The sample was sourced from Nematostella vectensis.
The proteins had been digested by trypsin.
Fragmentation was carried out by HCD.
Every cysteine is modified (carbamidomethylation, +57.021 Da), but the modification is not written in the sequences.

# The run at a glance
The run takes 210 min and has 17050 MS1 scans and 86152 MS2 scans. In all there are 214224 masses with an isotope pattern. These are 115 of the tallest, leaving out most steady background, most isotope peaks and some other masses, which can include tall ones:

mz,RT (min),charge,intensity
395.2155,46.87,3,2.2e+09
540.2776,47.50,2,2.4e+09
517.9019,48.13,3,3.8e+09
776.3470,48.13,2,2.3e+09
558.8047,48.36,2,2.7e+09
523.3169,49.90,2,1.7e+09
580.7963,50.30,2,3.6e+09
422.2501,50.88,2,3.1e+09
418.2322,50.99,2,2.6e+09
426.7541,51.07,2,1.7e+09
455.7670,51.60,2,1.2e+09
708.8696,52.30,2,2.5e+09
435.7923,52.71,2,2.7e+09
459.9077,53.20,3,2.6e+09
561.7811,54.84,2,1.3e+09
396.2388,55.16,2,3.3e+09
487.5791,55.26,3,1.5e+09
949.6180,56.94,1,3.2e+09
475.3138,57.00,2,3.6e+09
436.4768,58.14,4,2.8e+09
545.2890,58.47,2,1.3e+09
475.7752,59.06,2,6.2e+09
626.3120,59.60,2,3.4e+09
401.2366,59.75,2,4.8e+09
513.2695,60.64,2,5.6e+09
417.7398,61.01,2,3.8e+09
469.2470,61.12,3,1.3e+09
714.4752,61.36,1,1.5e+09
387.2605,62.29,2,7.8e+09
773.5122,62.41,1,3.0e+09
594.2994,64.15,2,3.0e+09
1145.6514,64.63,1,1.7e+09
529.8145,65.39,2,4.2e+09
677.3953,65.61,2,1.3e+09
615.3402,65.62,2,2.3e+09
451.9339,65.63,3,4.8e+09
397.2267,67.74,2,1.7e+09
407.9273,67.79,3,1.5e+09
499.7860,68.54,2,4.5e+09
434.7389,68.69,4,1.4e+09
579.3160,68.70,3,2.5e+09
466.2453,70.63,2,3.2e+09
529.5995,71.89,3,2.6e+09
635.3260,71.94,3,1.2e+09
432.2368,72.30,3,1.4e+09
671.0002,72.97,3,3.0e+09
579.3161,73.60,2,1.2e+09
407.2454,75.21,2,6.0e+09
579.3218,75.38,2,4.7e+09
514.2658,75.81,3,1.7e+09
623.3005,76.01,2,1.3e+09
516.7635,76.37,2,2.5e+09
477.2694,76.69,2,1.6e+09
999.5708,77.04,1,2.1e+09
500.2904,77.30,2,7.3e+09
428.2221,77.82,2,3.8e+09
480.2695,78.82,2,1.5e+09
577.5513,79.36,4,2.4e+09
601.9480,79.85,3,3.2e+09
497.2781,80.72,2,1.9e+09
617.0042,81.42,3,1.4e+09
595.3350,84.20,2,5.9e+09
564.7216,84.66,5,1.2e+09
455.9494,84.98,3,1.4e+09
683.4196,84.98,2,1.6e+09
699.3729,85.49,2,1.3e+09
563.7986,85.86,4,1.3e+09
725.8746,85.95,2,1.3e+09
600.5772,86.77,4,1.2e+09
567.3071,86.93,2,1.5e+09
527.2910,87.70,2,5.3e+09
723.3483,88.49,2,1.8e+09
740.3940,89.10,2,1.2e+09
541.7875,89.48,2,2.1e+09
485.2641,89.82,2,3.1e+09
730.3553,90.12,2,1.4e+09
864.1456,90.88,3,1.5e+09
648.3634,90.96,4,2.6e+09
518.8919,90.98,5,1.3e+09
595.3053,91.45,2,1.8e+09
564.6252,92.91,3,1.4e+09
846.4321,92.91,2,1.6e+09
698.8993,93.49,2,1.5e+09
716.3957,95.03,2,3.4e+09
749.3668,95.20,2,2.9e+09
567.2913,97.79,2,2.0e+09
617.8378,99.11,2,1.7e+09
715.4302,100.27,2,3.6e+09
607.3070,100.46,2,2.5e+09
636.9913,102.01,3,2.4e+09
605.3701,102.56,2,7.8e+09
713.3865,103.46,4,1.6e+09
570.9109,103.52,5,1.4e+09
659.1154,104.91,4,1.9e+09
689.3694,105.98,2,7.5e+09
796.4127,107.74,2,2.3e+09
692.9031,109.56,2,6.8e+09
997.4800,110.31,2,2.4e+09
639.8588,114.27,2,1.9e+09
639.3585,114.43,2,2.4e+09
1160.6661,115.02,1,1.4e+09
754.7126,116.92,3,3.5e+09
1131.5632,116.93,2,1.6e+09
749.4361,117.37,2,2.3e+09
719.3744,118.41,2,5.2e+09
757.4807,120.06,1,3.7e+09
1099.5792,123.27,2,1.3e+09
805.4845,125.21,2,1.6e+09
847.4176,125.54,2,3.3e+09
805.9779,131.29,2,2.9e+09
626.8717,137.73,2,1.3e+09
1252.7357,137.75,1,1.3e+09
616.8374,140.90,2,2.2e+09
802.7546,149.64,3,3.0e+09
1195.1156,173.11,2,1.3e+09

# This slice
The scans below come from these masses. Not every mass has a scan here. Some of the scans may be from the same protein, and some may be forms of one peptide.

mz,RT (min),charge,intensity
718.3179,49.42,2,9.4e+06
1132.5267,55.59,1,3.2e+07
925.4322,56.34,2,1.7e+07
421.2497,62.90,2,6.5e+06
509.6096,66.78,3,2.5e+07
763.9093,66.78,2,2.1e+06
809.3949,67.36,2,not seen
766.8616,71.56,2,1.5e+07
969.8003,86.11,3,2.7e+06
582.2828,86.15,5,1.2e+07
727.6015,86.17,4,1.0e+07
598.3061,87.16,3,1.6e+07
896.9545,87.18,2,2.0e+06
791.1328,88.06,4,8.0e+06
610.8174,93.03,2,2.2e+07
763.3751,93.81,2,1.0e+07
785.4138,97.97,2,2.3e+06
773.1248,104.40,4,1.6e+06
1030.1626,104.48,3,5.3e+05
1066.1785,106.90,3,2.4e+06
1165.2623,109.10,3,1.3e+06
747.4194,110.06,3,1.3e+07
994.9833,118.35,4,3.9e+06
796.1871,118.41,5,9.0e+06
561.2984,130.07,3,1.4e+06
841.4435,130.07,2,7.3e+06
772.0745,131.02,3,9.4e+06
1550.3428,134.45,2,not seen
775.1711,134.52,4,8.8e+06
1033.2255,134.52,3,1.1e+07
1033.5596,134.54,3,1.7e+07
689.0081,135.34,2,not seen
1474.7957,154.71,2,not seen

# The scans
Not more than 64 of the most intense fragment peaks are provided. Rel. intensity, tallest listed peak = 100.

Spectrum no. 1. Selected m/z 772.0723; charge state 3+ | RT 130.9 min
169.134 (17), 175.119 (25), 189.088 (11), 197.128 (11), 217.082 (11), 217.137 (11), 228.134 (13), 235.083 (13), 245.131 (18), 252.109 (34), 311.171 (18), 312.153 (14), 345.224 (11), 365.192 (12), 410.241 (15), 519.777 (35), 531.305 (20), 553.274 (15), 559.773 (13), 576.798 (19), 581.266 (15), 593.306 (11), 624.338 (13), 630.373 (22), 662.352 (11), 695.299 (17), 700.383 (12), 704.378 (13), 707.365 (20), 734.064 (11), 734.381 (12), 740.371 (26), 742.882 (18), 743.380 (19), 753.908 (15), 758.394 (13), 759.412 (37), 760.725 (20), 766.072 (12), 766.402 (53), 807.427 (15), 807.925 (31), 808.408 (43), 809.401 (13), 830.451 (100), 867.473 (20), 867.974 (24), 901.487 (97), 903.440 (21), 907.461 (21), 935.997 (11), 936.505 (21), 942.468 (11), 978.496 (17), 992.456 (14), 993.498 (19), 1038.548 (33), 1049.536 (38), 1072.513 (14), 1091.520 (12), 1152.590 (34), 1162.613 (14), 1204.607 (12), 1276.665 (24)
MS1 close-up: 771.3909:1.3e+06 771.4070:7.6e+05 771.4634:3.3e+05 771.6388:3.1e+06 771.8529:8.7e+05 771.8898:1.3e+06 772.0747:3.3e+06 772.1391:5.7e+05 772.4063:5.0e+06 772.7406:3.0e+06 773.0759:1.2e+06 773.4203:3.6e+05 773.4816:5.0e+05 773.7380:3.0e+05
Identified fragments: 175.119 = y1, 345.224 = y3, 531.305 = y4, 630.373 = y5, 759.412 = y6, 830.451 = y7, 901.487 = y8, 1038.548 = y9, 519.777 = y9(2+), 1152.590 = y10, 576.798 = y10(2+), 704.378 = y13(2+), 753.908 = y14(2+), 867.473 = y16(2+), 935.997 = y17(2+), 662.352 = y18(3+), 217.082 = b2, 581.266 = b5, 907.461 = b8, 978.496 = b9, 1049.536 = b10, 1162.613 = b11, 1276.665 = b12, 707.365 = b13(2+), 742.882 = b14(2+), 624.338 = y11-H2O(2+), 312.153 = b3-H2O, 189.088 = a2, 553.274 = a5, 766.072 = p-H2O(3+), 766.402 = p-NH3(3+), 228.134 = internal LN, 252.109 = internal NH, 365.192 = internal LNH, 743.380 = b14(2+) iso1, 867.974 = y16(2+) iso1, 936.505 = y17(2+) iso1
Likeliest peptide: DTLNHNIVAAINHAAEVWGIR
Assignment confidence: almost certain

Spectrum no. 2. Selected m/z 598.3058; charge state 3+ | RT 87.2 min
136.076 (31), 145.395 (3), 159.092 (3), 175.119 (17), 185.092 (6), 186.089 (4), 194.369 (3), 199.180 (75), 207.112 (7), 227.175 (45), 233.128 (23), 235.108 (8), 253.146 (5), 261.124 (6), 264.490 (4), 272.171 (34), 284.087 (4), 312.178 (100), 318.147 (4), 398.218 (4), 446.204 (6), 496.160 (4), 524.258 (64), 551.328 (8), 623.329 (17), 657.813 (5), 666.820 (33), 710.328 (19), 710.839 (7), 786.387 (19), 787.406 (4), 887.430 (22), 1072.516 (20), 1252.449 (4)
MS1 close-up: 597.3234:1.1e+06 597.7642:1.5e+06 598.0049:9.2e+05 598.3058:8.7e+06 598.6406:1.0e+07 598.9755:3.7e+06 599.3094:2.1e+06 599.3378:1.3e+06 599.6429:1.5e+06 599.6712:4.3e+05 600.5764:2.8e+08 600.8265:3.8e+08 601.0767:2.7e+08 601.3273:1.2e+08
Identified fragments: 175.119 = y1, 312.178 = y2, 524.258 = y4, 623.329 = y5, 786.387 = y6, 887.430 = y7, 1072.516 = y9, 666.820 = y11(2+), 710.328 = y12(2+), 227.175 = b2, 657.813 = y11-H2O(2+), 199.180 = a2, 185.092 = internal SP, 186.089 = internal GQ, 207.112 = internal FS-CO, 233.128 = internal PY-CO, 235.108 = internal FS, 261.124 = internal PY, 318.147 = internal PYG, 446.204 = internal PYGQ, 136.076 = imm. Y
Likeliest peptide: LLFSPYGQTYVPDHR
Assignment confidence: almost certain

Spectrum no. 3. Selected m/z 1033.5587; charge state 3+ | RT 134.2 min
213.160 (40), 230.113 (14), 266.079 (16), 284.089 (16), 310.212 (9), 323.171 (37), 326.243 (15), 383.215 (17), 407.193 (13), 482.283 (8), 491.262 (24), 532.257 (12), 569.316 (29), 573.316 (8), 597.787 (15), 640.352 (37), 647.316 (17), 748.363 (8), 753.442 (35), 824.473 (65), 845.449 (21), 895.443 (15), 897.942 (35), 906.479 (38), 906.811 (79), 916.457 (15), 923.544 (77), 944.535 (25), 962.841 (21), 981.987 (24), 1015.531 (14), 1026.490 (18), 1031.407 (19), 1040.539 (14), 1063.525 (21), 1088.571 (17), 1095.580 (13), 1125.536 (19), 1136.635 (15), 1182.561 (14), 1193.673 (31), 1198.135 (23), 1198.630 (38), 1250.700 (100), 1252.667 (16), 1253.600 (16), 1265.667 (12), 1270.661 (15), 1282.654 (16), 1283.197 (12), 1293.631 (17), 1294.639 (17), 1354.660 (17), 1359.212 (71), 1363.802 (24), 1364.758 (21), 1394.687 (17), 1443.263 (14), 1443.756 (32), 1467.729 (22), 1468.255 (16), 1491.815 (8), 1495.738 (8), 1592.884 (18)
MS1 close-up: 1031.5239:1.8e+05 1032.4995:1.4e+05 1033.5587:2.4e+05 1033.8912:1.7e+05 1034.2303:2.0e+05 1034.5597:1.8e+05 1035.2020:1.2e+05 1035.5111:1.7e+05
Identified fragments: 383.215 = y3, 482.283 = y4, 569.316 = y5, 640.352 = y6, 753.442 = y7, 824.473 = y8, 923.544 = y9, 1193.673 = y12, 1250.700 = y13, 1592.884 = y16, 1198.135 = y23(2+), 1359.212 = y27(2+), 1443.263 = y29(2+), 213.160 = b2, 310.212 = b3, 230.113 = internal TQ, 323.171 = internal PAPG, 491.262 = internal PAPGPA, 1198.630 = y23(2+) iso1, 1443.756 = y29(2+) iso1
Likeliest peptide: IVPAPGPAPEAQFMVTQIGGNVVALASVAHR as its M+1 isotope
Assignment confidence: almost certain

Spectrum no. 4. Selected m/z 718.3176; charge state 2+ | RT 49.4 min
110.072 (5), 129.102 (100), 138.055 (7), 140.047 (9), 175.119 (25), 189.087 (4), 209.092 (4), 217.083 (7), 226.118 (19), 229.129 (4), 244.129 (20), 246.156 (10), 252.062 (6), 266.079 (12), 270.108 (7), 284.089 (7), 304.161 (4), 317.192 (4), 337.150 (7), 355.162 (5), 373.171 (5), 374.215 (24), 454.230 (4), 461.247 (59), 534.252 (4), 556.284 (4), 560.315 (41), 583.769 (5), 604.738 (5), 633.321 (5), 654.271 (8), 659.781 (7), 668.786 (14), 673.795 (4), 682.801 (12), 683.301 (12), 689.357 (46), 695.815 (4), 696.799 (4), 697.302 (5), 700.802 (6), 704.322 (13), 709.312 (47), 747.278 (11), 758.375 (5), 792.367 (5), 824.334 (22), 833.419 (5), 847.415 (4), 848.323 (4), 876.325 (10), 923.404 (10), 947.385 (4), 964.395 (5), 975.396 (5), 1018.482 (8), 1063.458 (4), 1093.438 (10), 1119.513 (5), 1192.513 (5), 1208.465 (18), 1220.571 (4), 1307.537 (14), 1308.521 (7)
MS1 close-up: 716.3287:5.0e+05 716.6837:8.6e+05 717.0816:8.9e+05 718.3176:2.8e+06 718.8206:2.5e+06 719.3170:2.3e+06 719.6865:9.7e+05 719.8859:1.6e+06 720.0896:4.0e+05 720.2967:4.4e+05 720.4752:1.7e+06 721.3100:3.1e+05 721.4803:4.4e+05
Identified fragments: 175.119 = y1, 1063.458 = y8, 1192.513 = y9, 1307.537 = y10, 654.271 = y10(2+), 244.129 = b2, 373.171 = b3, 337.150 = y6-H2O(2+), 226.118 = b2-H2O, 355.162 = b3-H2O, 709.312 = p-H2O(2+)
Likeliest peptide: KDEWWQ[Deamidated]SENGR
Assignment confidence: less likely
Competing matches: KDEWWQSEN[Deamidated]GR - less likely

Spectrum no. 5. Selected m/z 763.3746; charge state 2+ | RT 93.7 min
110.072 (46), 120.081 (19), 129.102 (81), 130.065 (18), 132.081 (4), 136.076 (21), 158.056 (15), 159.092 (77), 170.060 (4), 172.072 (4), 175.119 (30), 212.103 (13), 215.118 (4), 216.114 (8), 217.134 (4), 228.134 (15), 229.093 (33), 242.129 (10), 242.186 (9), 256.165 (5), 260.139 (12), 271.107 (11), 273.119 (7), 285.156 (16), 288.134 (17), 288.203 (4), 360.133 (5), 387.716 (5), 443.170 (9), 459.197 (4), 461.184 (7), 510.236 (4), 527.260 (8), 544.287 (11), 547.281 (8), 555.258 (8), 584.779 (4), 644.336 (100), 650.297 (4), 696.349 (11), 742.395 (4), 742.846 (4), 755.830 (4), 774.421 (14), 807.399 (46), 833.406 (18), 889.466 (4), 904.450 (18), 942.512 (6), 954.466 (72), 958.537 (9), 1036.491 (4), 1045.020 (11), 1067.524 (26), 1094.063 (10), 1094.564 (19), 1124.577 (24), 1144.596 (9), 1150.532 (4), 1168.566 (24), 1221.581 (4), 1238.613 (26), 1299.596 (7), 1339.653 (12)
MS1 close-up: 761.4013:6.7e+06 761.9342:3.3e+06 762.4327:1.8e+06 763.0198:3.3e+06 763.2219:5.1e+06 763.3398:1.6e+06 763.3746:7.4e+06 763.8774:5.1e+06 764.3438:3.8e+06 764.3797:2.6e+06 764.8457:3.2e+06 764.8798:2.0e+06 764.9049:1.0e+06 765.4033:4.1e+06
Identified fragments: 175.119 = y1, 547.281 = y5, 644.336 = y6, 807.399 = y7, 954.466 = y8, 1124.577 = y10, 1238.613 = y11, 1339.653 = y12, 288.134 = b2, 459.197 = b4, 1036.491 = b9, 1221.581 = y11-NH3, 555.258 = b5-NH3, 260.139 = a2, 172.072 = internal NG, 273.119 = internal TNG, 285.156 = internal NGL, 120.081 = imm. F, 136.076 = imm. Y, 159.092 = imm. W
Likeliest peptide: WTNGLFYPGSVER
Assignment confidence: almost certain

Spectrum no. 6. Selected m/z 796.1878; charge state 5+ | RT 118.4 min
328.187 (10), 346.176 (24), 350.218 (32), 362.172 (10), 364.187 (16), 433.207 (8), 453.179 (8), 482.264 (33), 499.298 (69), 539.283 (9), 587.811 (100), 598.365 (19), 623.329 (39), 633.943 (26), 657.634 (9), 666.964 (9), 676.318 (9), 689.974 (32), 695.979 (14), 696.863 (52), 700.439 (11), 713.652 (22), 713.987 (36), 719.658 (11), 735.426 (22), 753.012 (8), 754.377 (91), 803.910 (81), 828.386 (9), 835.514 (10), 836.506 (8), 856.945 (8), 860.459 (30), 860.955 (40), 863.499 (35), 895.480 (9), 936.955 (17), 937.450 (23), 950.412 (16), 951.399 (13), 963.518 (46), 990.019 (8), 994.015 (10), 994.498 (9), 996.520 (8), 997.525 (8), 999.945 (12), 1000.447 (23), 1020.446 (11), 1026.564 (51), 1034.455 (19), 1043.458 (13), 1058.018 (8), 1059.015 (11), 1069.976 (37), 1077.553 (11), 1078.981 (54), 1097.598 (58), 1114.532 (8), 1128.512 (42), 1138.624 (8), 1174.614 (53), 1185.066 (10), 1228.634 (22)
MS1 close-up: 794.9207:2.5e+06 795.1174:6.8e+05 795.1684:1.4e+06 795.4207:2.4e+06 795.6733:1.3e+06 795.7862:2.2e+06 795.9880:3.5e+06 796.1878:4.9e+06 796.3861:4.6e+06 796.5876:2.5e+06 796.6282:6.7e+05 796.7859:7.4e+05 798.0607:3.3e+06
Identified fragments: 499.298 = y5, 598.365 = y6, 735.426 = y7, 963.518 = y9, 482.264 = y9(2+), 1077.553 = y10, 539.283 = y10(2+), 1174.614 = y11, 587.811 = y11(2+), 623.329 = y12(2+), 696.863 = y13(2+), 754.377 = y14(2+), 803.910 = y15(2+), 860.459 = y16(2+), 350.218 = b3, 828.386 = b7, 950.412 = b17(2+), 633.943 = b17(3+), 999.945 = b18(2+), 666.964 = b18(3+), 1043.458 = b19(2+), 695.979 = b19(3+), 1078.981 = b20(2+), 719.658 = b20(3+), 1185.066 = b22(2+), 1228.634 = y12-NH3, 1034.455 = b19-H2O(2+), 1069.976 = b20-H2O(2+), 328.187 = internal LVD, 362.172 = internal VDF, 433.207 = internal VDFA, 676.318 = internal PNPMHV, 860.955 = y16(2+) iso1, 1000.447 = b18(2+) iso1
Likeliest peptide: IHVTFDDGDKVSHDMSDVSAVLVDFAPNPMHVPVGAR as its M+2 isotope
Assignment confidence: almost certain

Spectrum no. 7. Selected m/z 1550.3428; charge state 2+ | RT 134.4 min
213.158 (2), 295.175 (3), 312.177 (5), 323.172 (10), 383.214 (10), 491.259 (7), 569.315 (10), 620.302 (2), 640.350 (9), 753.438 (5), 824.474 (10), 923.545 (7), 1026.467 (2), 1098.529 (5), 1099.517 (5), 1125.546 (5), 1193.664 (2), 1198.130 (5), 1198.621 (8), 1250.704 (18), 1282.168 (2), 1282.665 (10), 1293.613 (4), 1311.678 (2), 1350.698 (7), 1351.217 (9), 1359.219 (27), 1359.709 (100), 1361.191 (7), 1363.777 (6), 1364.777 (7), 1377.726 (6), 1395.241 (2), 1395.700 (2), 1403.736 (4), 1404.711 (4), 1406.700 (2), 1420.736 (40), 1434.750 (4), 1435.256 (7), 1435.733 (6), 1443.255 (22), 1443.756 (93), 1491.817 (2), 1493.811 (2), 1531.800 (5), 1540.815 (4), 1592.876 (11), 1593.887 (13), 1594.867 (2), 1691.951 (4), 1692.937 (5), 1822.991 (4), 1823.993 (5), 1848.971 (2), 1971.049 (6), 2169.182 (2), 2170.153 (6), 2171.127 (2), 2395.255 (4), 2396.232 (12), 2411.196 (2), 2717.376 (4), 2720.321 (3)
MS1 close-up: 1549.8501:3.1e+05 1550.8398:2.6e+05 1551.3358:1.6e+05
Identified fragments: 312.177 = y2, 383.214 = y3, 569.315 = y5, 640.350 = y6, 753.438 = y7, 824.474 = y8, 923.545 = y9, 1193.664 = y12, 1250.704 = y13, 1363.777 = y14, 1491.817 = y15, 1592.876 = y16, 1691.951 = y17, 1822.991 = y18, 2169.182 = y21, 2395.255 = y23, 1198.130 = y23(2+), 1282.168 = y25(2+), 2717.376 = y27, 1359.219 = y27(2+), 1443.255 = y29(2+), 213.158 = b2, 1406.700 = b14, 1350.698 = y27-NH3(2+), 1434.750 = y29-NH3(2+), 1540.815 = p-NH3(2+), 323.172 = internal PAPG, 491.259 = internal PAPGPA, 1198.621 = y23(2+) iso1, 1282.665 = y25(2+) iso1, 1359.709 = y27(2+) iso1, 1364.777 = y14 iso1, 1435.256 = y29-NH3(2+) iso1, 1443.756 = y29(2+) iso1, 1593.887 = y16 iso1, 1823.993 = y18 iso1
Likeliest peptide: IVPAPGPAPEAQFMVTQIGGNVVALASVAHR as its M+2 isotope
Assignment confidence: highly likely
Competing matches: IVPAPGPAPEAQFMVTQ[Deamidated]IGGNVVALASVAHR as its M+1 isotope - less likely

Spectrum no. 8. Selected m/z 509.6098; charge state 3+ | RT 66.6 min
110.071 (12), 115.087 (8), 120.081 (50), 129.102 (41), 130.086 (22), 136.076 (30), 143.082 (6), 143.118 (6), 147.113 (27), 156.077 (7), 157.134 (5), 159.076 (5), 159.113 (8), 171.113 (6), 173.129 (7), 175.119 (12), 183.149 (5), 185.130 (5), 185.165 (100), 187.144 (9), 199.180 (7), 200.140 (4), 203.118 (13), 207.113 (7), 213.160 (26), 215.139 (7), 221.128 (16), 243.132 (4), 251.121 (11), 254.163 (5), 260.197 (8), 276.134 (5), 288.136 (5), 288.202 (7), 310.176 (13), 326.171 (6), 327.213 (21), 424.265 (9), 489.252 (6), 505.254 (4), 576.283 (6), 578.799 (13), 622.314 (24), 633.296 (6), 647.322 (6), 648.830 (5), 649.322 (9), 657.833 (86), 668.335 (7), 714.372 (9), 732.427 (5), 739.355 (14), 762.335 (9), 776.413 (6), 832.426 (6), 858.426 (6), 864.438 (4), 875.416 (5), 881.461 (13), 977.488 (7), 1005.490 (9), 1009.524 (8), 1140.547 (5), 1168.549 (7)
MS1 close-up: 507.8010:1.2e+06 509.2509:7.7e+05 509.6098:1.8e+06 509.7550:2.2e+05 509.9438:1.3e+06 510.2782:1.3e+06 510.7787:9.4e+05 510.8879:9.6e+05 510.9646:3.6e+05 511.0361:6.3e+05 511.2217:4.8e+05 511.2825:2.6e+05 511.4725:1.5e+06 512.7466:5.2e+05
Identified fragments: 147.113 = y1, 310.176 = y2, 668.335 = y5, 881.461 = y7, 1009.524 = y8, 578.799 = y9(2+), 622.314 = y10(2+), 657.833 = y11(2+), 714.372 = y12(2+), 213.160 = b2, 129.102 = y1-H2O, 130.086 = y1-NH3, 864.438 = y7-NH3, 648.830 = y11-H2O(2+), 649.322 = y11-NH3(2+), 185.165 = a2, 157.134 = internal IA-CO, 159.076 = internal AS, 185.130 = internal IA, 254.163 = internal RP, 276.134 = internal FQ, 120.081 = imm. F, 136.076 = imm. Y
Likeliest peptide: VIASFQGRPNFYK
Assignment confidence: almost certain

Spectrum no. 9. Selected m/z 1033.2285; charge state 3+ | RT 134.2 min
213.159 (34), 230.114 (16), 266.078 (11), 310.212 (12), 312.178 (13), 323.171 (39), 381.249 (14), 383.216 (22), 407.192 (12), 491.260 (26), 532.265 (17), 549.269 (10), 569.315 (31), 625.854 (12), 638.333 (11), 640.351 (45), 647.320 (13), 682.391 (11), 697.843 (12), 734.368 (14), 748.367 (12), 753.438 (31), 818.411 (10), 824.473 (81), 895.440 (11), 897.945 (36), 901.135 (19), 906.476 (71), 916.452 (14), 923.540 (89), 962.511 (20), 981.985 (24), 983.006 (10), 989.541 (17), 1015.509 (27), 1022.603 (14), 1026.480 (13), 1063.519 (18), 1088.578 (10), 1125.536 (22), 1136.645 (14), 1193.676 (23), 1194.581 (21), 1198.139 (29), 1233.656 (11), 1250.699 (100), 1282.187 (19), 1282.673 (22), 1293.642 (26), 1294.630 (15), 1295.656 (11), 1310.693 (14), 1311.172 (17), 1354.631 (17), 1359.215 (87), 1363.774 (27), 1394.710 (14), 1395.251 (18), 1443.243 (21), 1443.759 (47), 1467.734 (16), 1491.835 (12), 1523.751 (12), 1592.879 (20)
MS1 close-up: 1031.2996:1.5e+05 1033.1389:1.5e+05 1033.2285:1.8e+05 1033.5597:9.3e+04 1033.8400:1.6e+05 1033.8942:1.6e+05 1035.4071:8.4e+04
Identified fragments: 312.178 = y2, 383.216 = y3, 569.315 = y5, 640.351 = y6, 753.438 = y7, 824.473 = y8, 923.540 = y9, 1022.603 = y10, 1136.645 = y11, 1193.676 = y12, 1250.699 = y13, 625.854 = y13(2+), 1363.774 = y14, 682.391 = y14(2+), 1491.835 = y15, 1592.879 = y16, 1198.139 = y23(2+), 1233.656 = y24(2+), 1282.187 = y25(2+), 1310.693 = y26(2+), 1359.215 = y27(2+), 1394.710 = y28(2+), 1443.243 = y29(2+), 962.511 = y29(3+), 213.159 = b2, 310.212 = b3, 381.249 = b4, 230.114 = internal TQ, 323.171 = internal PAPG, 491.260 = internal PAPGPA, 549.269 = internal PGPAPE
Likeliest peptide: IVPAPGPAPEAQFMVTQIGGNVVALASVAHR
Assignment confidence: almost certain

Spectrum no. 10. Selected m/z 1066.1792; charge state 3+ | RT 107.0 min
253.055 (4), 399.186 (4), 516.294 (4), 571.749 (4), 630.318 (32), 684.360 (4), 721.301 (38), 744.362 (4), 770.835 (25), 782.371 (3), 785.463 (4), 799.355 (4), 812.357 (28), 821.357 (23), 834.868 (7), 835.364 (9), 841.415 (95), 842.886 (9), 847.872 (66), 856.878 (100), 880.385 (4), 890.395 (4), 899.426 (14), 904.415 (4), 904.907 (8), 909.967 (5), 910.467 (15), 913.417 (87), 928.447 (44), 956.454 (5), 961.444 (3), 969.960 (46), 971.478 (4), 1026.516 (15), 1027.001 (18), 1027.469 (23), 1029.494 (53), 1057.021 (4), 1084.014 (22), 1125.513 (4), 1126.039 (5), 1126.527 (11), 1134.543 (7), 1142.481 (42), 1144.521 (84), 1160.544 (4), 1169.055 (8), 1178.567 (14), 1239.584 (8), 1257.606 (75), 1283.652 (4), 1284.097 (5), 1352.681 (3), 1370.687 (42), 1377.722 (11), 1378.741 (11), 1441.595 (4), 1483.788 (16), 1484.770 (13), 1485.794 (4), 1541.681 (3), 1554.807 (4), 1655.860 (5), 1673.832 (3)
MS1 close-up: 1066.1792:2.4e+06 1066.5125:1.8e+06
Identified fragments: 630.318 = y6, 744.362 = y7, 841.415 = y8, 928.447 = y9, 1029.494 = y10, 1144.521 = y11, 1257.606 = y12, 1370.687 = y13, 1554.807 = y15, 1655.860 = y16, 890.395 = b8, 1142.481 = b10, 571.749 = b10(2+), 1441.595 = b13, 721.301 = b13(2+), 770.835 = b14(2+), 821.357 = b15(2+), 856.878 = b16(2+), 913.417 = b17(2+), 969.960 = b18(2+), 1084.014 = b20(2+), 1134.543 = b21(2+), 1239.584 = y12-H2O, 1352.681 = y13-H2O, 812.357 = b15-H2O(2+), 847.872 = b16-H2O(2+), 904.415 = b17-H2O(2+), 904.907 = b17-NH3(2+), 961.444 = b18-NH3(2+), 1169.055 = b22-H2O(2+), 399.186 = internal PSDV
Likeliest peptide: FDDGDRIAHDPSDVTAIILDTSPNPGSVDR as its M+1 isotope
Assignment confidence: almost certain

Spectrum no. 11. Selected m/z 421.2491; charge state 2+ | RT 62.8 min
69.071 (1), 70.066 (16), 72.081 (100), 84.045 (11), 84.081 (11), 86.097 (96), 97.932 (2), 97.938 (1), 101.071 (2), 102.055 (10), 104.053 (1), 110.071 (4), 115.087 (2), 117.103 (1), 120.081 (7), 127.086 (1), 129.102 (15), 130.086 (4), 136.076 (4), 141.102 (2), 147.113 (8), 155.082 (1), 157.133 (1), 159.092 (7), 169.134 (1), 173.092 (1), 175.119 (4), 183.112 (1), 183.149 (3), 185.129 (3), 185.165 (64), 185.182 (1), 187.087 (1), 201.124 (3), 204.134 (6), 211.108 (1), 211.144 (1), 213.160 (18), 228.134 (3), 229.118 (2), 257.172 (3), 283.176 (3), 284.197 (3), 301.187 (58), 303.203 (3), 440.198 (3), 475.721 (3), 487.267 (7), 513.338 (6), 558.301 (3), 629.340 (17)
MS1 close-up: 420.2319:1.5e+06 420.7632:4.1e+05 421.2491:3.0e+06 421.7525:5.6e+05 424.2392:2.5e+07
Identified fragments: 147.113 = y1, 204.134 = y2, 301.187 = y3, 487.267 = y4, 558.301 = y5, 629.340 = y6, 213.160 = b2, 284.197 = b3, 129.102 = y1-H2O, 130.086 = y1-NH3, 283.176 = y3-H2O, 185.165 = a2, 127.086 = internal PG-CO, 155.082 = internal PG, 157.133 = internal IA-CO, 185.129 = internal IA, 70.066 = imm. P, 72.081 = imm. V, 84.081 = imm. K-NH3, 86.097 = imm. L/I, 159.092 = imm. W
Likeliest peptide: VIAAWPGK
Assignment confidence: almost certain

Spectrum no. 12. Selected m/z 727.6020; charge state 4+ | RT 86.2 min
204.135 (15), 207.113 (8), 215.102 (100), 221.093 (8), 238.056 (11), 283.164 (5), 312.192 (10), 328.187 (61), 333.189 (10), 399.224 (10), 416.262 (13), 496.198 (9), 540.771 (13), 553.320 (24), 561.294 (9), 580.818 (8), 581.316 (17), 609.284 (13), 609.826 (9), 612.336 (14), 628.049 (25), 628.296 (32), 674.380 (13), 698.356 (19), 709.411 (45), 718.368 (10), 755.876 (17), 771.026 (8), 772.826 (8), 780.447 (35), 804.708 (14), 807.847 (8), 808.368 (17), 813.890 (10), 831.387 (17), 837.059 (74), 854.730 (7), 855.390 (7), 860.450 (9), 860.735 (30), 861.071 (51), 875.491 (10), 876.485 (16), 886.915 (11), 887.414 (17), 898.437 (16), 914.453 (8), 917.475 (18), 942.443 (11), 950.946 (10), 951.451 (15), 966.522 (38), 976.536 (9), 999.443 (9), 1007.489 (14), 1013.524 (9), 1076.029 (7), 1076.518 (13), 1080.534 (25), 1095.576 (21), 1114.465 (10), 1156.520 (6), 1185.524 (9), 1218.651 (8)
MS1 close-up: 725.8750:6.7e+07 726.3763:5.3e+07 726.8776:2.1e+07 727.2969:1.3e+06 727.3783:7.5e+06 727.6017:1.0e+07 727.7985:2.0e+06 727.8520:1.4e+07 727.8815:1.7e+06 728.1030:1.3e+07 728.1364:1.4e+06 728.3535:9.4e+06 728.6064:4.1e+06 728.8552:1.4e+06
Identified fragments: 416.262 = y3, 553.320 = y4, 709.411 = y6, 780.447 = y7, 966.522 = y8, 1095.576 = y9, 612.336 = y10(2+), 698.356 = y12(2+), 755.876 = y13(2+), 886.915 = y15(2+), 950.946 = y16(2+), 1076.029 = y18(2+), 771.026 = y19(3+), 804.708 = y20(3+), 837.059 = y21(3+), 860.735 = y22(3+), 898.437 = y23(3+), 215.102 = b2, 328.187 = b3, 399.224 = b4, 1007.489 = b9, 831.387 = b22(3+), 942.443 = y16-NH3(2+), 496.198 = internal PTCH, 609.284 = internal PTCHI, 861.071 = y22(3+) iso1, 887.414 = y15(2+) iso1, 951.451 = y16(2+) iso1
Likeliest peptide: DVLAPTCHIQFDDGDKEWAGVHQIR
Assignment confidence: almost certain

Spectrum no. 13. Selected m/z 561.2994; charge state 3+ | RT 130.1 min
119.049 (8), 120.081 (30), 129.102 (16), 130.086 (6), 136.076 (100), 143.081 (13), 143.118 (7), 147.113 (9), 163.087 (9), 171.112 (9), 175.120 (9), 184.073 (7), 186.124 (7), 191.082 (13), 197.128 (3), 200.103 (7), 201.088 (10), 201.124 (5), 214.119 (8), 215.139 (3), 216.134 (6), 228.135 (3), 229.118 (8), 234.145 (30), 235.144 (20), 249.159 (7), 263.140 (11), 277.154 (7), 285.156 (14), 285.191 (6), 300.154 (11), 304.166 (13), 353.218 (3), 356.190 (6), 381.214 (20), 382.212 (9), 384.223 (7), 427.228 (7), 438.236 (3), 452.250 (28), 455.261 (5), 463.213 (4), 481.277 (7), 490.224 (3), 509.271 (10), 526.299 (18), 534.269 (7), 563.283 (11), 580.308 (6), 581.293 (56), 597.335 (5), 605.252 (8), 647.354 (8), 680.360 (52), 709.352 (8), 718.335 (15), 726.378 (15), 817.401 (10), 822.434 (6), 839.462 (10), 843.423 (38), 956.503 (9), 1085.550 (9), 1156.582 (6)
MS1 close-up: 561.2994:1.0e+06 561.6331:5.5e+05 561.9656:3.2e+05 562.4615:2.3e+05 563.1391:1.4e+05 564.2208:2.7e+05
Identified fragments: 147.113 = y1, 234.145 = y2, 381.214 = y3, 452.250 = y4, 581.293 = y5, 680.360 = y6, 843.423 = y7, 956.503 = y8, 1085.550 = y9, 1156.582 = y10, 143.081 = b2, 200.103 = b3, 427.228 = b5, 526.299 = b6, 597.335 = b7, 726.378 = b8, 839.462 = b9, 129.102 = y1-H2O, 130.086 = y1-NH3, 216.134 = y2-H2O, 563.283 = y5-H2O, 534.269 = y9-H2O(2+), 509.271 = b6-NH3, 580.308 = b7-NH3, 709.352 = b8-NH3, 822.434 = b9-NH3, 143.118 = internal GL-CO, 171.112 = internal GL, 186.124 = internal NV-CO, 201.088 = internal AE, 201.124 = internal VE-CO, 214.119 = internal NV, 228.135 = internal LN, 229.118 = internal VE, 235.144 = internal YV-CO, 249.159 = internal LY-CO, 263.140 = internal YV, 277.154 = internal LY, 285.156 = internal GLN, 300.154 = internal VAE, 356.190 = internal AGLN, 384.223 = internal GLNV, 120.081 = imm. F, 136.076 = imm. Y
Likeliest peptide: AAGLNVAELYVEAFSK
Assignment confidence: almost certain

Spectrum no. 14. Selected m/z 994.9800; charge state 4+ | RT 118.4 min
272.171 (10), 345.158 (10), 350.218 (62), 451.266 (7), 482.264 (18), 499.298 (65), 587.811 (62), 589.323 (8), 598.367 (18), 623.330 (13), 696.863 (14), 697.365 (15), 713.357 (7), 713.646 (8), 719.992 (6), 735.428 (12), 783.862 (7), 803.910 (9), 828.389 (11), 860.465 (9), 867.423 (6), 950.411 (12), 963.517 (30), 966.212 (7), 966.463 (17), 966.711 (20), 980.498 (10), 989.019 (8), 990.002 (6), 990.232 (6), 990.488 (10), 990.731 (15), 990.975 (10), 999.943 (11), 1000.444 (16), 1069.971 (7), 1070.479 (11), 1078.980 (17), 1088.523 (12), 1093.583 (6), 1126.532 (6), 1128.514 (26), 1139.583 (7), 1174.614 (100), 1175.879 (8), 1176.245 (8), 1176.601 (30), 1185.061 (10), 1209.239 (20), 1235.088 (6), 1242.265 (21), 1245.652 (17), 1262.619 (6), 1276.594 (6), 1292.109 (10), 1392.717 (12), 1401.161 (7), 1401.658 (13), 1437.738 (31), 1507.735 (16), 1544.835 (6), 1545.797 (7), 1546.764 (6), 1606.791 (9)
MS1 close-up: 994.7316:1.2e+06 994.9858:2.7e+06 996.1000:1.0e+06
Identified fragments: 499.298 = y5, 598.367 = y6, 735.428 = y7, 963.517 = y9, 482.264 = y9(2+), 1174.614 = y11, 587.811 = y11(2+), 1245.652 = y12, 623.330 = y12(2+), 1392.717 = y13, 696.863 = y13(2+), 1507.735 = y14, 803.910 = y15(2+), 989.019 = y19(2+), 1139.583 = y22(2+), 1262.619 = y24(2+), 1209.239 = y34(3+), 1242.265 = y35(3+), 966.212 = y36(4+), 350.218 = b3, 451.266 = b4, 713.357 = b6, 828.389 = b7, 1000.444 = b9, 783.862 = b14(2+), 950.411 = b17(2+), 999.943 = b18(2+), 1078.980 = b20(2+), 1185.061 = b22(2+), 1292.109 = b24(2+), 1401.161 = b26(2+), 1126.532 = b31(3+), 980.498 = y19-NH3(2+), 1069.971 = b20-H2O(2+), 1070.479 = b20-NH3(2+), 990.232 = p-NH3(4+), 697.365 = y13(2+) iso1, 966.463 = y36(4+) iso1, 966.711 = y36(4+) iso2, 990.488 = p-NH3(4+) iso1, 990.731 = p-NH3(4+) iso2, 990.975 = p-NH3(4+) iso3, 1401.658 = b26(2+) iso1
Likeliest peptide: IHVTFDDGDKVSHDMSDVSAVLVDFAPNPMHVPVGAR as its M+2 isotope
Assignment confidence: almost certain

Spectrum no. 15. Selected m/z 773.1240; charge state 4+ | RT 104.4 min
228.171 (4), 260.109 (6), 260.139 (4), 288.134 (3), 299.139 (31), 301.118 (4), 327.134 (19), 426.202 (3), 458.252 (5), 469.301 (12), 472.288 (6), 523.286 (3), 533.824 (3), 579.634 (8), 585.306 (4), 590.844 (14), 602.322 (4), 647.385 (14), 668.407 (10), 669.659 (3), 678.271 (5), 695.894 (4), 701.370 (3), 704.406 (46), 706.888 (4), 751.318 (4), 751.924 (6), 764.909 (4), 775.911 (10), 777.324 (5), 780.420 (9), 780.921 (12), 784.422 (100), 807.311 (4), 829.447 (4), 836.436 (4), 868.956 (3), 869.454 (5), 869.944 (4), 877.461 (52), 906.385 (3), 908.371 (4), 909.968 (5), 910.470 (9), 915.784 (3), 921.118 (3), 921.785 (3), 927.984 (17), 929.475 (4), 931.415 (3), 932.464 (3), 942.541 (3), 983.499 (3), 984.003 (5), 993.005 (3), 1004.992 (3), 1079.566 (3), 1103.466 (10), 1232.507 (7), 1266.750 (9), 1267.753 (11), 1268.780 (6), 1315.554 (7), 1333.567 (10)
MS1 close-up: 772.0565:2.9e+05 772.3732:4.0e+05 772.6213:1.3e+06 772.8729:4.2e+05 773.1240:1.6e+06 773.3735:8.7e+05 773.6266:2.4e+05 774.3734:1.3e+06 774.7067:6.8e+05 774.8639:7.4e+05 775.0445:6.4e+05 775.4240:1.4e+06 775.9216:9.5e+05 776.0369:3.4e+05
Identified fragments: 472.288 = y4, 668.407 = y6, 469.301 = y8(2+), 533.824 = y9(2+), 590.844 = y10(2+), 647.385 = y11(2+), 704.406 = y12(2+), 784.422 = y13(2+), 523.286 = y13(3+), 877.461 = y14(2+), 585.306 = y14(3+), 927.984 = y15(2+), 327.134 = b2, 426.202 = b3, 701.370 = b5, 931.415 = b7, 1103.466 = b9, 1232.507 = b10, 1333.567 = b11, 695.894 = y12-NH3(2+), 775.911 = y13-NH3(2+), 868.956 = y14-NH3(2+), 983.499 = y16-H2O(2+), 1315.554 = b11-H2O, 751.318 = b12-H2O(2+), 299.139 = a2, 228.171 = internal VK, 260.139 = internal TW-CO, 288.134 = internal TW, 869.454 = y14-NH3(2+) iso1, 984.003 = y16-H2O(2+) iso1
Likeliest peptide: YYVKFDDGDETWCNLNEIRPVPLSR as its M+3 isotope
Assignment confidence: almost certain

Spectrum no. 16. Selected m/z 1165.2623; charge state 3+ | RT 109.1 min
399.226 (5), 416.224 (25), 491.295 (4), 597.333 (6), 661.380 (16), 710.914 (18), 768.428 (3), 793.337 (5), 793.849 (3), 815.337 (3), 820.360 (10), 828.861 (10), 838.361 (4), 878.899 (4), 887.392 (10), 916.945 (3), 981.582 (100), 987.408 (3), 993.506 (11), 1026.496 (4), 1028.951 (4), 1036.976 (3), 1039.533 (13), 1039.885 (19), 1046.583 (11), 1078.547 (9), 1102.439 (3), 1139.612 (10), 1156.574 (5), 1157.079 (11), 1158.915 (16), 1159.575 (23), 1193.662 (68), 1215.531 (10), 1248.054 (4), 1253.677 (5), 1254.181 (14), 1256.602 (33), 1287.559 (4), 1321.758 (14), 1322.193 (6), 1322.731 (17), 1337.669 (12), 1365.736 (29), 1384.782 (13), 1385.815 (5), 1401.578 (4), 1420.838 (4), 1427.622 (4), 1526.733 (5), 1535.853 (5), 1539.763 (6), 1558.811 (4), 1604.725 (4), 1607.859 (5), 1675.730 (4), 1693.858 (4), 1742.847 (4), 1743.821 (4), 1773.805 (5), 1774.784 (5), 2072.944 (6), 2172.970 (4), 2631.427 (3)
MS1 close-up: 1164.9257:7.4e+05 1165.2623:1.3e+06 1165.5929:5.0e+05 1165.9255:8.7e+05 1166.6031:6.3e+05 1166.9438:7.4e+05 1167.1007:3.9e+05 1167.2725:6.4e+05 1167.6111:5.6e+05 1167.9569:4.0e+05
Identified fragments: 416.224 = y4, 981.582 = y9, 491.295 = y9(2+), 1193.662 = y11, 597.333 = y11(2+), 1321.758 = y12, 661.380 = y12(2+), 1420.838 = y13, 710.914 = y13(2+), 1535.853 = y14, 768.428 = y14(2+), 1046.583 = y20(2+), 1139.612 = y22(2+), 1253.677 = y24(2+), 1322.193 = y25(2+), 1365.736 = y26(2+), 1558.811 = y30(2+), 987.408 = b9, 1102.439 = b10, 1215.531 = b11, 1401.578 = b13, 1773.805 = b17, 887.392 = b17(2+), 2072.944 = b20, 1036.976 = b20(2+), 1256.602 = b24(2+), 793.337 = b15-H2O(2+), 828.861 = b16-H2O(2+), 878.899 = b17-NH3(2+), 1158.915 = p-H2O(3+), 399.226 = internal VLAD, 1254.181 = y24(2+) iso1
Likeliest peptide: FNDGDTISHDIADTTAVLADVKPDPQVLKPGSR as its M+1 isotope
Assignment confidence: highly likely

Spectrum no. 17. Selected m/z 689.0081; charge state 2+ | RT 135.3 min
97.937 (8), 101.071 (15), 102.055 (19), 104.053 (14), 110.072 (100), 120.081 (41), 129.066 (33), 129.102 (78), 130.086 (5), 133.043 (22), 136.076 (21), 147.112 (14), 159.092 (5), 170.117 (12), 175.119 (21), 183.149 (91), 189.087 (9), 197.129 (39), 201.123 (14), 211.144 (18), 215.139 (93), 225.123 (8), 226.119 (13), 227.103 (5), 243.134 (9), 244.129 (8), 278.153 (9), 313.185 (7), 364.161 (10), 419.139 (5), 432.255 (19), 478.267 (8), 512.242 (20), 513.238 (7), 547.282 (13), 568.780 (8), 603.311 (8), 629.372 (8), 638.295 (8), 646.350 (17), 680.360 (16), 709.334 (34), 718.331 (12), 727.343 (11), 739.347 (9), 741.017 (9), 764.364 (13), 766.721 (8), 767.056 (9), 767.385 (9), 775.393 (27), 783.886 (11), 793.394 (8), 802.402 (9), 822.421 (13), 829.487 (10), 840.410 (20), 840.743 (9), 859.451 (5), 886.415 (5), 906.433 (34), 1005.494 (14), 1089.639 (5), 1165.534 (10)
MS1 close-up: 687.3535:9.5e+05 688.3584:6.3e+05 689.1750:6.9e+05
Identified fragments: none made
Likeliest peptide: unknown

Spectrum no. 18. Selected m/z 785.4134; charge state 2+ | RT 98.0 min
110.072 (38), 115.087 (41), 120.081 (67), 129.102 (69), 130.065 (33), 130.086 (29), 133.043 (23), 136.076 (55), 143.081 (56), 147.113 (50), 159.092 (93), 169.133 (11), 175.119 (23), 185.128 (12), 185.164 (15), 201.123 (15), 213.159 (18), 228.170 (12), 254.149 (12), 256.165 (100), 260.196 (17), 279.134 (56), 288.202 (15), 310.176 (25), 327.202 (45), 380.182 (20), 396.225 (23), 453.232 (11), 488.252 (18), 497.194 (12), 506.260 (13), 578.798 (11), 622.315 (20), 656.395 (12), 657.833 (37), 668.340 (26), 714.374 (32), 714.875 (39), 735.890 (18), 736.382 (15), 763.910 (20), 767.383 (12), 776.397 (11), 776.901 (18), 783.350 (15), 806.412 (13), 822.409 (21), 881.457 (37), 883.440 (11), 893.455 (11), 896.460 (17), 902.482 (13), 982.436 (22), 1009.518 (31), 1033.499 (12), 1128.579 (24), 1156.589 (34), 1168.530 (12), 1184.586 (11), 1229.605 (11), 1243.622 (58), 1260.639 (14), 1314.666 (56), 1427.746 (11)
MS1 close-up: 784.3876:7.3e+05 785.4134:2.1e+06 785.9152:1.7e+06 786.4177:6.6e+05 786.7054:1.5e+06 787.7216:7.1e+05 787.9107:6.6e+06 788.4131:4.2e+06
Against scan 8, the neutral mass is about 43.00 Da heavier. Shared peaks include scan 8's y2, y5, y7, y8, y9(2+), y10(2+), y11(2+) and y12(2+). Moved by the same mass: scan 8's b2 to 256.165.
Identified fragments: 147.113 = y1, 310.176 = y2, 668.340 = y5, 881.457 = y7, 1009.518 = y8, 1156.589 = y9, 578.798 = y9(2+), 1243.622 = y10, 622.315 = y10(2+), 1314.666 = y11, 657.833 = y11(2+), 1427.746 = y12, 714.374 = y12(2+), 143.081 = b1, 256.165 = b2, 327.202 = b3, 902.482 = b8, 1260.639 = b11, 129.102 = y1-H2O, 130.086 = y1-NH3, 396.225 = b4-H2O, 115.087 = a1, 228.170 = a2, 776.901 = p-NH3(2+), 185.128 = internal IA, 120.081 = imm. F, 136.076 = imm. Y, 714.875 = y12(2+) iso1
Likeliest peptide: [Carbamyl]-VIASFQGRPNFYK
Assignment confidence: highly likely

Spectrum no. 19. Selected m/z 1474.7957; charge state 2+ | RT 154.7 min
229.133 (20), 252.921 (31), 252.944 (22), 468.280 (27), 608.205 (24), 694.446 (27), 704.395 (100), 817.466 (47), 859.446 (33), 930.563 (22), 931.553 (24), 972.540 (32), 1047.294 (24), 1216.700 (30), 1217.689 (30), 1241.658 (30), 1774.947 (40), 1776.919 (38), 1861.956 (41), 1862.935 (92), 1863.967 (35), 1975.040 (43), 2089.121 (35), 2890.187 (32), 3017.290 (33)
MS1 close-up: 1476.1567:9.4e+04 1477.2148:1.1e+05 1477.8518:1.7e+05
Identified fragments: 704.395 = y6, 930.563 = y8, 1216.700 = y11, 1861.956 = y17, 1975.040 = y18, 859.446 = b8, 972.540 = b9, 468.280 = internal PASLV
Likeliest peptide: YDLPASLVILSESNEVANTLLTQQVTK as its M+2 isotope
Assignment confidence: highly likely

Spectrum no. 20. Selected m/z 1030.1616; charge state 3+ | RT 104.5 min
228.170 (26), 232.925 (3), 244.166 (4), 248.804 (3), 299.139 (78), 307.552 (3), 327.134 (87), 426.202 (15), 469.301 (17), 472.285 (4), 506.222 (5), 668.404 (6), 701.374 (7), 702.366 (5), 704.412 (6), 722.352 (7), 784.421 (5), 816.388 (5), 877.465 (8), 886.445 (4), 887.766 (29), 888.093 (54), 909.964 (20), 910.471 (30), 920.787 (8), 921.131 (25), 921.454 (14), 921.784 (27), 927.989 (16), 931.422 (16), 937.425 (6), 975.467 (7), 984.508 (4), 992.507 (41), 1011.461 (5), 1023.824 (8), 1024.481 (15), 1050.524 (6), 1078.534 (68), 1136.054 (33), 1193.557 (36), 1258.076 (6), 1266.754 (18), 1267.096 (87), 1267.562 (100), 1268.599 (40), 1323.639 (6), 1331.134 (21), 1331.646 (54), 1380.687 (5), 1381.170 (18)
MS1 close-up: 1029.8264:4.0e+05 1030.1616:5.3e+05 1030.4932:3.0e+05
Identified fragments: 472.285 = y4, 668.404 = y6, 469.301 = y8(2+), 704.412 = y12(2+), 784.421 = y13(2+), 877.465 = y14(2+), 927.989 = y15(2+), 992.507 = y16(2+), 1078.534 = y18(2+), 1136.054 = y19(2+), 1193.557 = y20(2+), 1267.096 = y21(2+), 1331.134 = y22(2+), 887.766 = y22(3+), 1380.687 = y23(2+), 920.787 = y23(3+), 327.134 = b2, 426.202 = b3, 701.374 = b5, 816.388 = b6, 931.422 = b7, 1258.076 = y21-H2O(2+), 299.139 = a2, 1023.824 = p-NH3(3+), 228.170 = internal VK, 506.222 = internal KFDD, 888.093 = y22(3+) iso1, 1331.646 = y22(2+) iso1
Likeliest peptide: YYVKFDDGDETWCNLNEIRPVPLSR as its M+2 isotope
Assignment confidence: almost certain

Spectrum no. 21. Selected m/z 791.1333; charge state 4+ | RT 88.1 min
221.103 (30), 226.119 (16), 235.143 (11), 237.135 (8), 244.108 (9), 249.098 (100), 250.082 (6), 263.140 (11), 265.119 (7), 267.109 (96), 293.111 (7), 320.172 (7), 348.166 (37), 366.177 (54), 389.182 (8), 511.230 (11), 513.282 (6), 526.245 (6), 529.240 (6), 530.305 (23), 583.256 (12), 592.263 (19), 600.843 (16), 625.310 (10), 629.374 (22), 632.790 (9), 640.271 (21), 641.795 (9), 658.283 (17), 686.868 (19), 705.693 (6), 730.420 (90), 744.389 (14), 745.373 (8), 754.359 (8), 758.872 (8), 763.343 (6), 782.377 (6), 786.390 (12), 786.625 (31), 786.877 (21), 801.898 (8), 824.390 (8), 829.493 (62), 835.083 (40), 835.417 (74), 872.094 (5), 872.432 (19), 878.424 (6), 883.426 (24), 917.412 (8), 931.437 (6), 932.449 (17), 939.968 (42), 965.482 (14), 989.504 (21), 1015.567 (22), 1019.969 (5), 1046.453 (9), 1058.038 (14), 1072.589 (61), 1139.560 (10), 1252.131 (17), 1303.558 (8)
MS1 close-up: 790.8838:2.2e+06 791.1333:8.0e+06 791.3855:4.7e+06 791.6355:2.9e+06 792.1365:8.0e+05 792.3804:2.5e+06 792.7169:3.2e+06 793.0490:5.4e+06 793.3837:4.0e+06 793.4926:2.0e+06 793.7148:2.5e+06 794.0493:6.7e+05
Identified fragments: 530.305 = y4, 629.374 = y5, 730.420 = y6, 829.493 = y7, 1015.567 = y8, 1072.589 = y9, 600.843 = y10(2+), 686.868 = y12(2+), 744.389 = y13(2+), 801.898 = y14(2+), 883.426 = y15(2+), 939.968 = y16(2+), 989.504 = y17(2+), 1058.038 = y18(2+), 705.693 = y18(3+), 1139.560 = y19(2+), 1252.131 = y21(2+), 835.083 = y21(3+), 932.449 = y23(3+), 965.482 = y24(3+), 267.109 = b2, 366.177 = b3, 529.240 = b4, 265.119 = b4(2+), 658.283 = b5, 1046.453 = b8, 592.263 = b9(2+), 641.795 = b10(2+), 513.282 = y4-NH3, 249.098 = b2-H2O, 348.166 = b3-H2O, 511.230 = b4-H2O, 640.271 = b5-H2O, 583.256 = b9-H2O(2+), 632.790 = b10-H2O(2+), 786.390 = p-H2O(4+), 786.625 = p-NH3(4+), 226.119 = internal PQ, 235.143 = internal VY-CO, 237.135 = internal HV, 244.108 = internal GW, 263.140 = internal VY, 293.111 = internal YE, 389.182 = internal PQY, 526.245 = internal PQYH, 625.310 = internal PQYHV, 786.877 = p-NH3(4+) iso1, 835.417 = y21(3+) iso1
Likeliest peptide: EHVYEPQYHVIYDDGDKGWVTVNQLR as its M+1 isotope
Assignment confidence: almost certain

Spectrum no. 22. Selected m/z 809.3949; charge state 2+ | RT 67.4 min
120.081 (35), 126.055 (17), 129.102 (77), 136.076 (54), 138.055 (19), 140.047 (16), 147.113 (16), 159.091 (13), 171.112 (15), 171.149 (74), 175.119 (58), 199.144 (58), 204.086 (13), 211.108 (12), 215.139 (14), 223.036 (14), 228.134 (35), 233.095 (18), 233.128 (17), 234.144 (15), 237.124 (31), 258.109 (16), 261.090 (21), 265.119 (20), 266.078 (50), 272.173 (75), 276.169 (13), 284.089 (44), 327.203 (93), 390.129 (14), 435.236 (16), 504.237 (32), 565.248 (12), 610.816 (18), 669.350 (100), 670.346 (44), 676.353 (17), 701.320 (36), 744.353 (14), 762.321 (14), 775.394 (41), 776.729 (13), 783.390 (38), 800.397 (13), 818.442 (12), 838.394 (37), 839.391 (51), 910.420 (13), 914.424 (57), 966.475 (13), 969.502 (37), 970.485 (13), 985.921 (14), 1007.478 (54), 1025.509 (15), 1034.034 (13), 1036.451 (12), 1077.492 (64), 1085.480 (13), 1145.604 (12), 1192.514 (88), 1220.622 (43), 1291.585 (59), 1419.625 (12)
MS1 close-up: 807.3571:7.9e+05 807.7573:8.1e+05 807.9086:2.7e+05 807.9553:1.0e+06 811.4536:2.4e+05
Identified fragments: 175.119 = y1, 272.173 = y2, 435.236 = y3, 669.350 = y5, 783.390 = y6, 914.424 = y7, 1077.492 = y8, 1192.514 = y9, 1291.585 = y10, 199.144 = b2, 327.203 = b3, 701.320 = y11-H2O(2+), 171.149 = a2, 800.397 = p-H2O(2+), 228.134 = internal VQ, 136.076 = imm. Y
Likeliest peptide: VVQVDYMNPHYPR
Assignment confidence: almost certain

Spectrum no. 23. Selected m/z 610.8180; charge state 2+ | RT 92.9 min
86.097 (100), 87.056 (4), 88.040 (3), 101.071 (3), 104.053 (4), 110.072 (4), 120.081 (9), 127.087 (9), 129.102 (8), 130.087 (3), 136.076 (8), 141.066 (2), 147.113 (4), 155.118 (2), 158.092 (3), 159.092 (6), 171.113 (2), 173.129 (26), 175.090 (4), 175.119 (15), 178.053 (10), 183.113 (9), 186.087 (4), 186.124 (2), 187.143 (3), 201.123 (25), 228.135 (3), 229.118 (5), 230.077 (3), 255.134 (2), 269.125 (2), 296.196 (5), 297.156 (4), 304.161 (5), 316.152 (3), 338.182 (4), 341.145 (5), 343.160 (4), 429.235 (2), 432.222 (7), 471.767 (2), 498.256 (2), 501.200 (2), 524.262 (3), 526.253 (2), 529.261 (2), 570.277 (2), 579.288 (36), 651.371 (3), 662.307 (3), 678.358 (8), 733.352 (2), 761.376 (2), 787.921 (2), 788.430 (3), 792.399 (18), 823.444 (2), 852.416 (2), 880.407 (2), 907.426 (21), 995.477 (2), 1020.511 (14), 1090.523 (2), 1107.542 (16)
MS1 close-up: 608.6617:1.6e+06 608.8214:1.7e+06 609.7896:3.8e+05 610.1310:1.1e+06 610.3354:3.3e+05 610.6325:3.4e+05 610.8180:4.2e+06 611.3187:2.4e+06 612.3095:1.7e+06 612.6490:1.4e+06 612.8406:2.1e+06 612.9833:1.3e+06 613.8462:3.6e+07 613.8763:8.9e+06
Identified fragments: 175.119 = y1, 304.161 = y2, 432.222 = y3, 579.288 = y4, 678.358 = y5, 792.399 = y6, 907.426 = y7, 1020.511 = y8, 1107.542 = y9, 201.123 = b2, 429.235 = b4, 158.092 = y1-NH3, 1090.523 = y9-NH3, 183.113 = b2-H2O, 296.196 = b3-H2O, 526.253 = b5-NH3, 173.129 = a2, 229.118 = internal LD, 230.077 = internal DN, 316.152 = internal SLD, 343.160 = internal LDN, 86.097 = imm. L/I, 87.056 = imm. N, 88.040 = imm. D, 101.071 = imm. Q, 120.081 = imm. F
Likeliest peptide: ISLDNVFQER
Assignment confidence: almost certain

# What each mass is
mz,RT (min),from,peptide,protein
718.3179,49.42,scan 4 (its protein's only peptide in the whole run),KDEWWQ[Deamidated]SENGR (only a guess),"Laminin subunit beta-1 (A7S9X8), if the peptide is right (rests on one peptide)"
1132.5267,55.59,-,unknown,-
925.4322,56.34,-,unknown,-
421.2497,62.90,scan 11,VIAAWPGK,Tudor domain-containing protein (A7T0X8)
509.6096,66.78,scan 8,VIASFQGRPNFYK,Tudor domain-containing protein (A7T0X8)
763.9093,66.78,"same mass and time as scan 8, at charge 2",VIASFQGRPNFYK,Tudor domain-containing protein (A7T0X8)
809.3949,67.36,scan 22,VVQVDYMNPHYPR,Tudor domain-containing protein (A7T0X8)
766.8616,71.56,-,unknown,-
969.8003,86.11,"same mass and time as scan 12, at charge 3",DVLAPTCHIQFDDGDKEWAGVHQIR,Tudor domain-containing protein (A7T0X8)
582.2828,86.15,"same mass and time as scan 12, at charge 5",DVLAPTCHIQFDDGDKEWAGVHQIR,Tudor domain-containing protein (A7T0X8)
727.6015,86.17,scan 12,DVLAPTCHIQFDDGDKEWAGVHQIR,Tudor domain-containing protein (A7T0X8)
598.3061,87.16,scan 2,LLFSPYGQTYVPDHR,Tudor domain-containing protein (A7T0X8)
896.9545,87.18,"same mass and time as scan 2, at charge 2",LLFSPYGQTYVPDHR,Tudor domain-containing protein (A7T0X8)
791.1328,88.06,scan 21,EHVYEPQYHVIYDDGDKGWVTVNQLR as its M+1 isotope,Tudor domain-containing protein (A7T0X8)
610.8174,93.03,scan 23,ISLDNVFQER,Band 7 domain-containing protein (A7RSJ6)
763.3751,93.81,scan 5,WTNGLFYPGSVER,Tudor domain-containing protein (A7T0X8)
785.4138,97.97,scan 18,[Carbamyl]-VIASFQGRPNFYK,Tudor domain-containing protein (A7T0X8)
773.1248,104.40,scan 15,YYVKFDDGDETWCNLNEIRPVPLSR as its M+3 isotope,Tudor domain-containing protein (A7T0X8)
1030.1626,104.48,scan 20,YYVKFDDGDETWCNLNEIRPVPLSR as its M+2 isotope,Tudor domain-containing protein (A7T0X8)
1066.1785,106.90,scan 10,FDDGDRIAHDPSDVTAIILDTSPNPGSVDR as its M+1 isotope,Tudor domain-containing protein (A7T0X8)
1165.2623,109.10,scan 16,FNDGDTISHDIADTTAVLADVKPDPQVLKPGSR as its M+1 isotope,Tudor domain-containing protein (A7T0X8)
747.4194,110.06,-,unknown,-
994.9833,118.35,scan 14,IHVTFDDGDKVSHDMSDVSAVLVDFAPNPMHVPVGAR as its M+2 isotope,Tudor domain-containing protein (A7T0X8)
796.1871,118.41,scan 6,IHVTFDDGDKVSHDMSDVSAVLVDFAPNPMHVPVGAR as its M+2 isotope,Tudor domain-containing protein (A7T0X8)
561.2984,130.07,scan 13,AAGLNVAELYVEAFSK,Band 7 domain-containing protein (A7RSJ6)
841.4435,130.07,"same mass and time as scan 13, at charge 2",AAGLNVAELYVEAFSK,Band 7 domain-containing protein (A7RSJ6)
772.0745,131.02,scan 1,DTLNHNIVAAINHAAEVWGIR,Band 7 domain-containing protein (A7RSJ6)
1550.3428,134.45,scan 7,IVPAPGPAPEAQFMVTQIGGNVVALASVAHR as its M+2 isotope,Tudor domain-containing protein (A7T0X8)
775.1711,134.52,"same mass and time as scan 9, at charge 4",IVPAPGPAPEAQFMVTQIGGNVVALASVAHR,Tudor domain-containing protein (A7T0X8)
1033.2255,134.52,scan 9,IVPAPGPAPEAQFMVTQIGGNVVALASVAHR,Tudor domain-containing protein (A7T0X8)
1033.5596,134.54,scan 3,IVPAPGPAPEAQFMVTQIGGNVVALASVAHR as its M+1 isotope,Tudor domain-containing protein (A7T0X8)
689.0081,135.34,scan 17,unknown,-
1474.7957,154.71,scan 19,YDLPASLVILSESNEVANTLLTQQVTK as its M+2 isotope,PAT complex subunit CCDC47 (A7RYA4)

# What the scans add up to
- Scans 1, 13 and 23: 3 peptides of Band 7 domain-containing protein (NEMVEDRAFT_v1g91851, A7RSJ6). These scans cover residues 44-74 and 176-191 of its 223 residues.
- Scans 2, 3, 5, 6, 7, 8, 9, 10, 11, 12, 14, 15, 16, 18, 20, 21 and 22: 12 peptides of Tudor domain-containing protein (NEMVEDRAFT_v1g248415, A7T0X8). These scans cover residues 81-113, 136-160, 254-291, 320-369, 420-432, 441-470, 474-481, 495-551 and 621-635 of its 747 residues.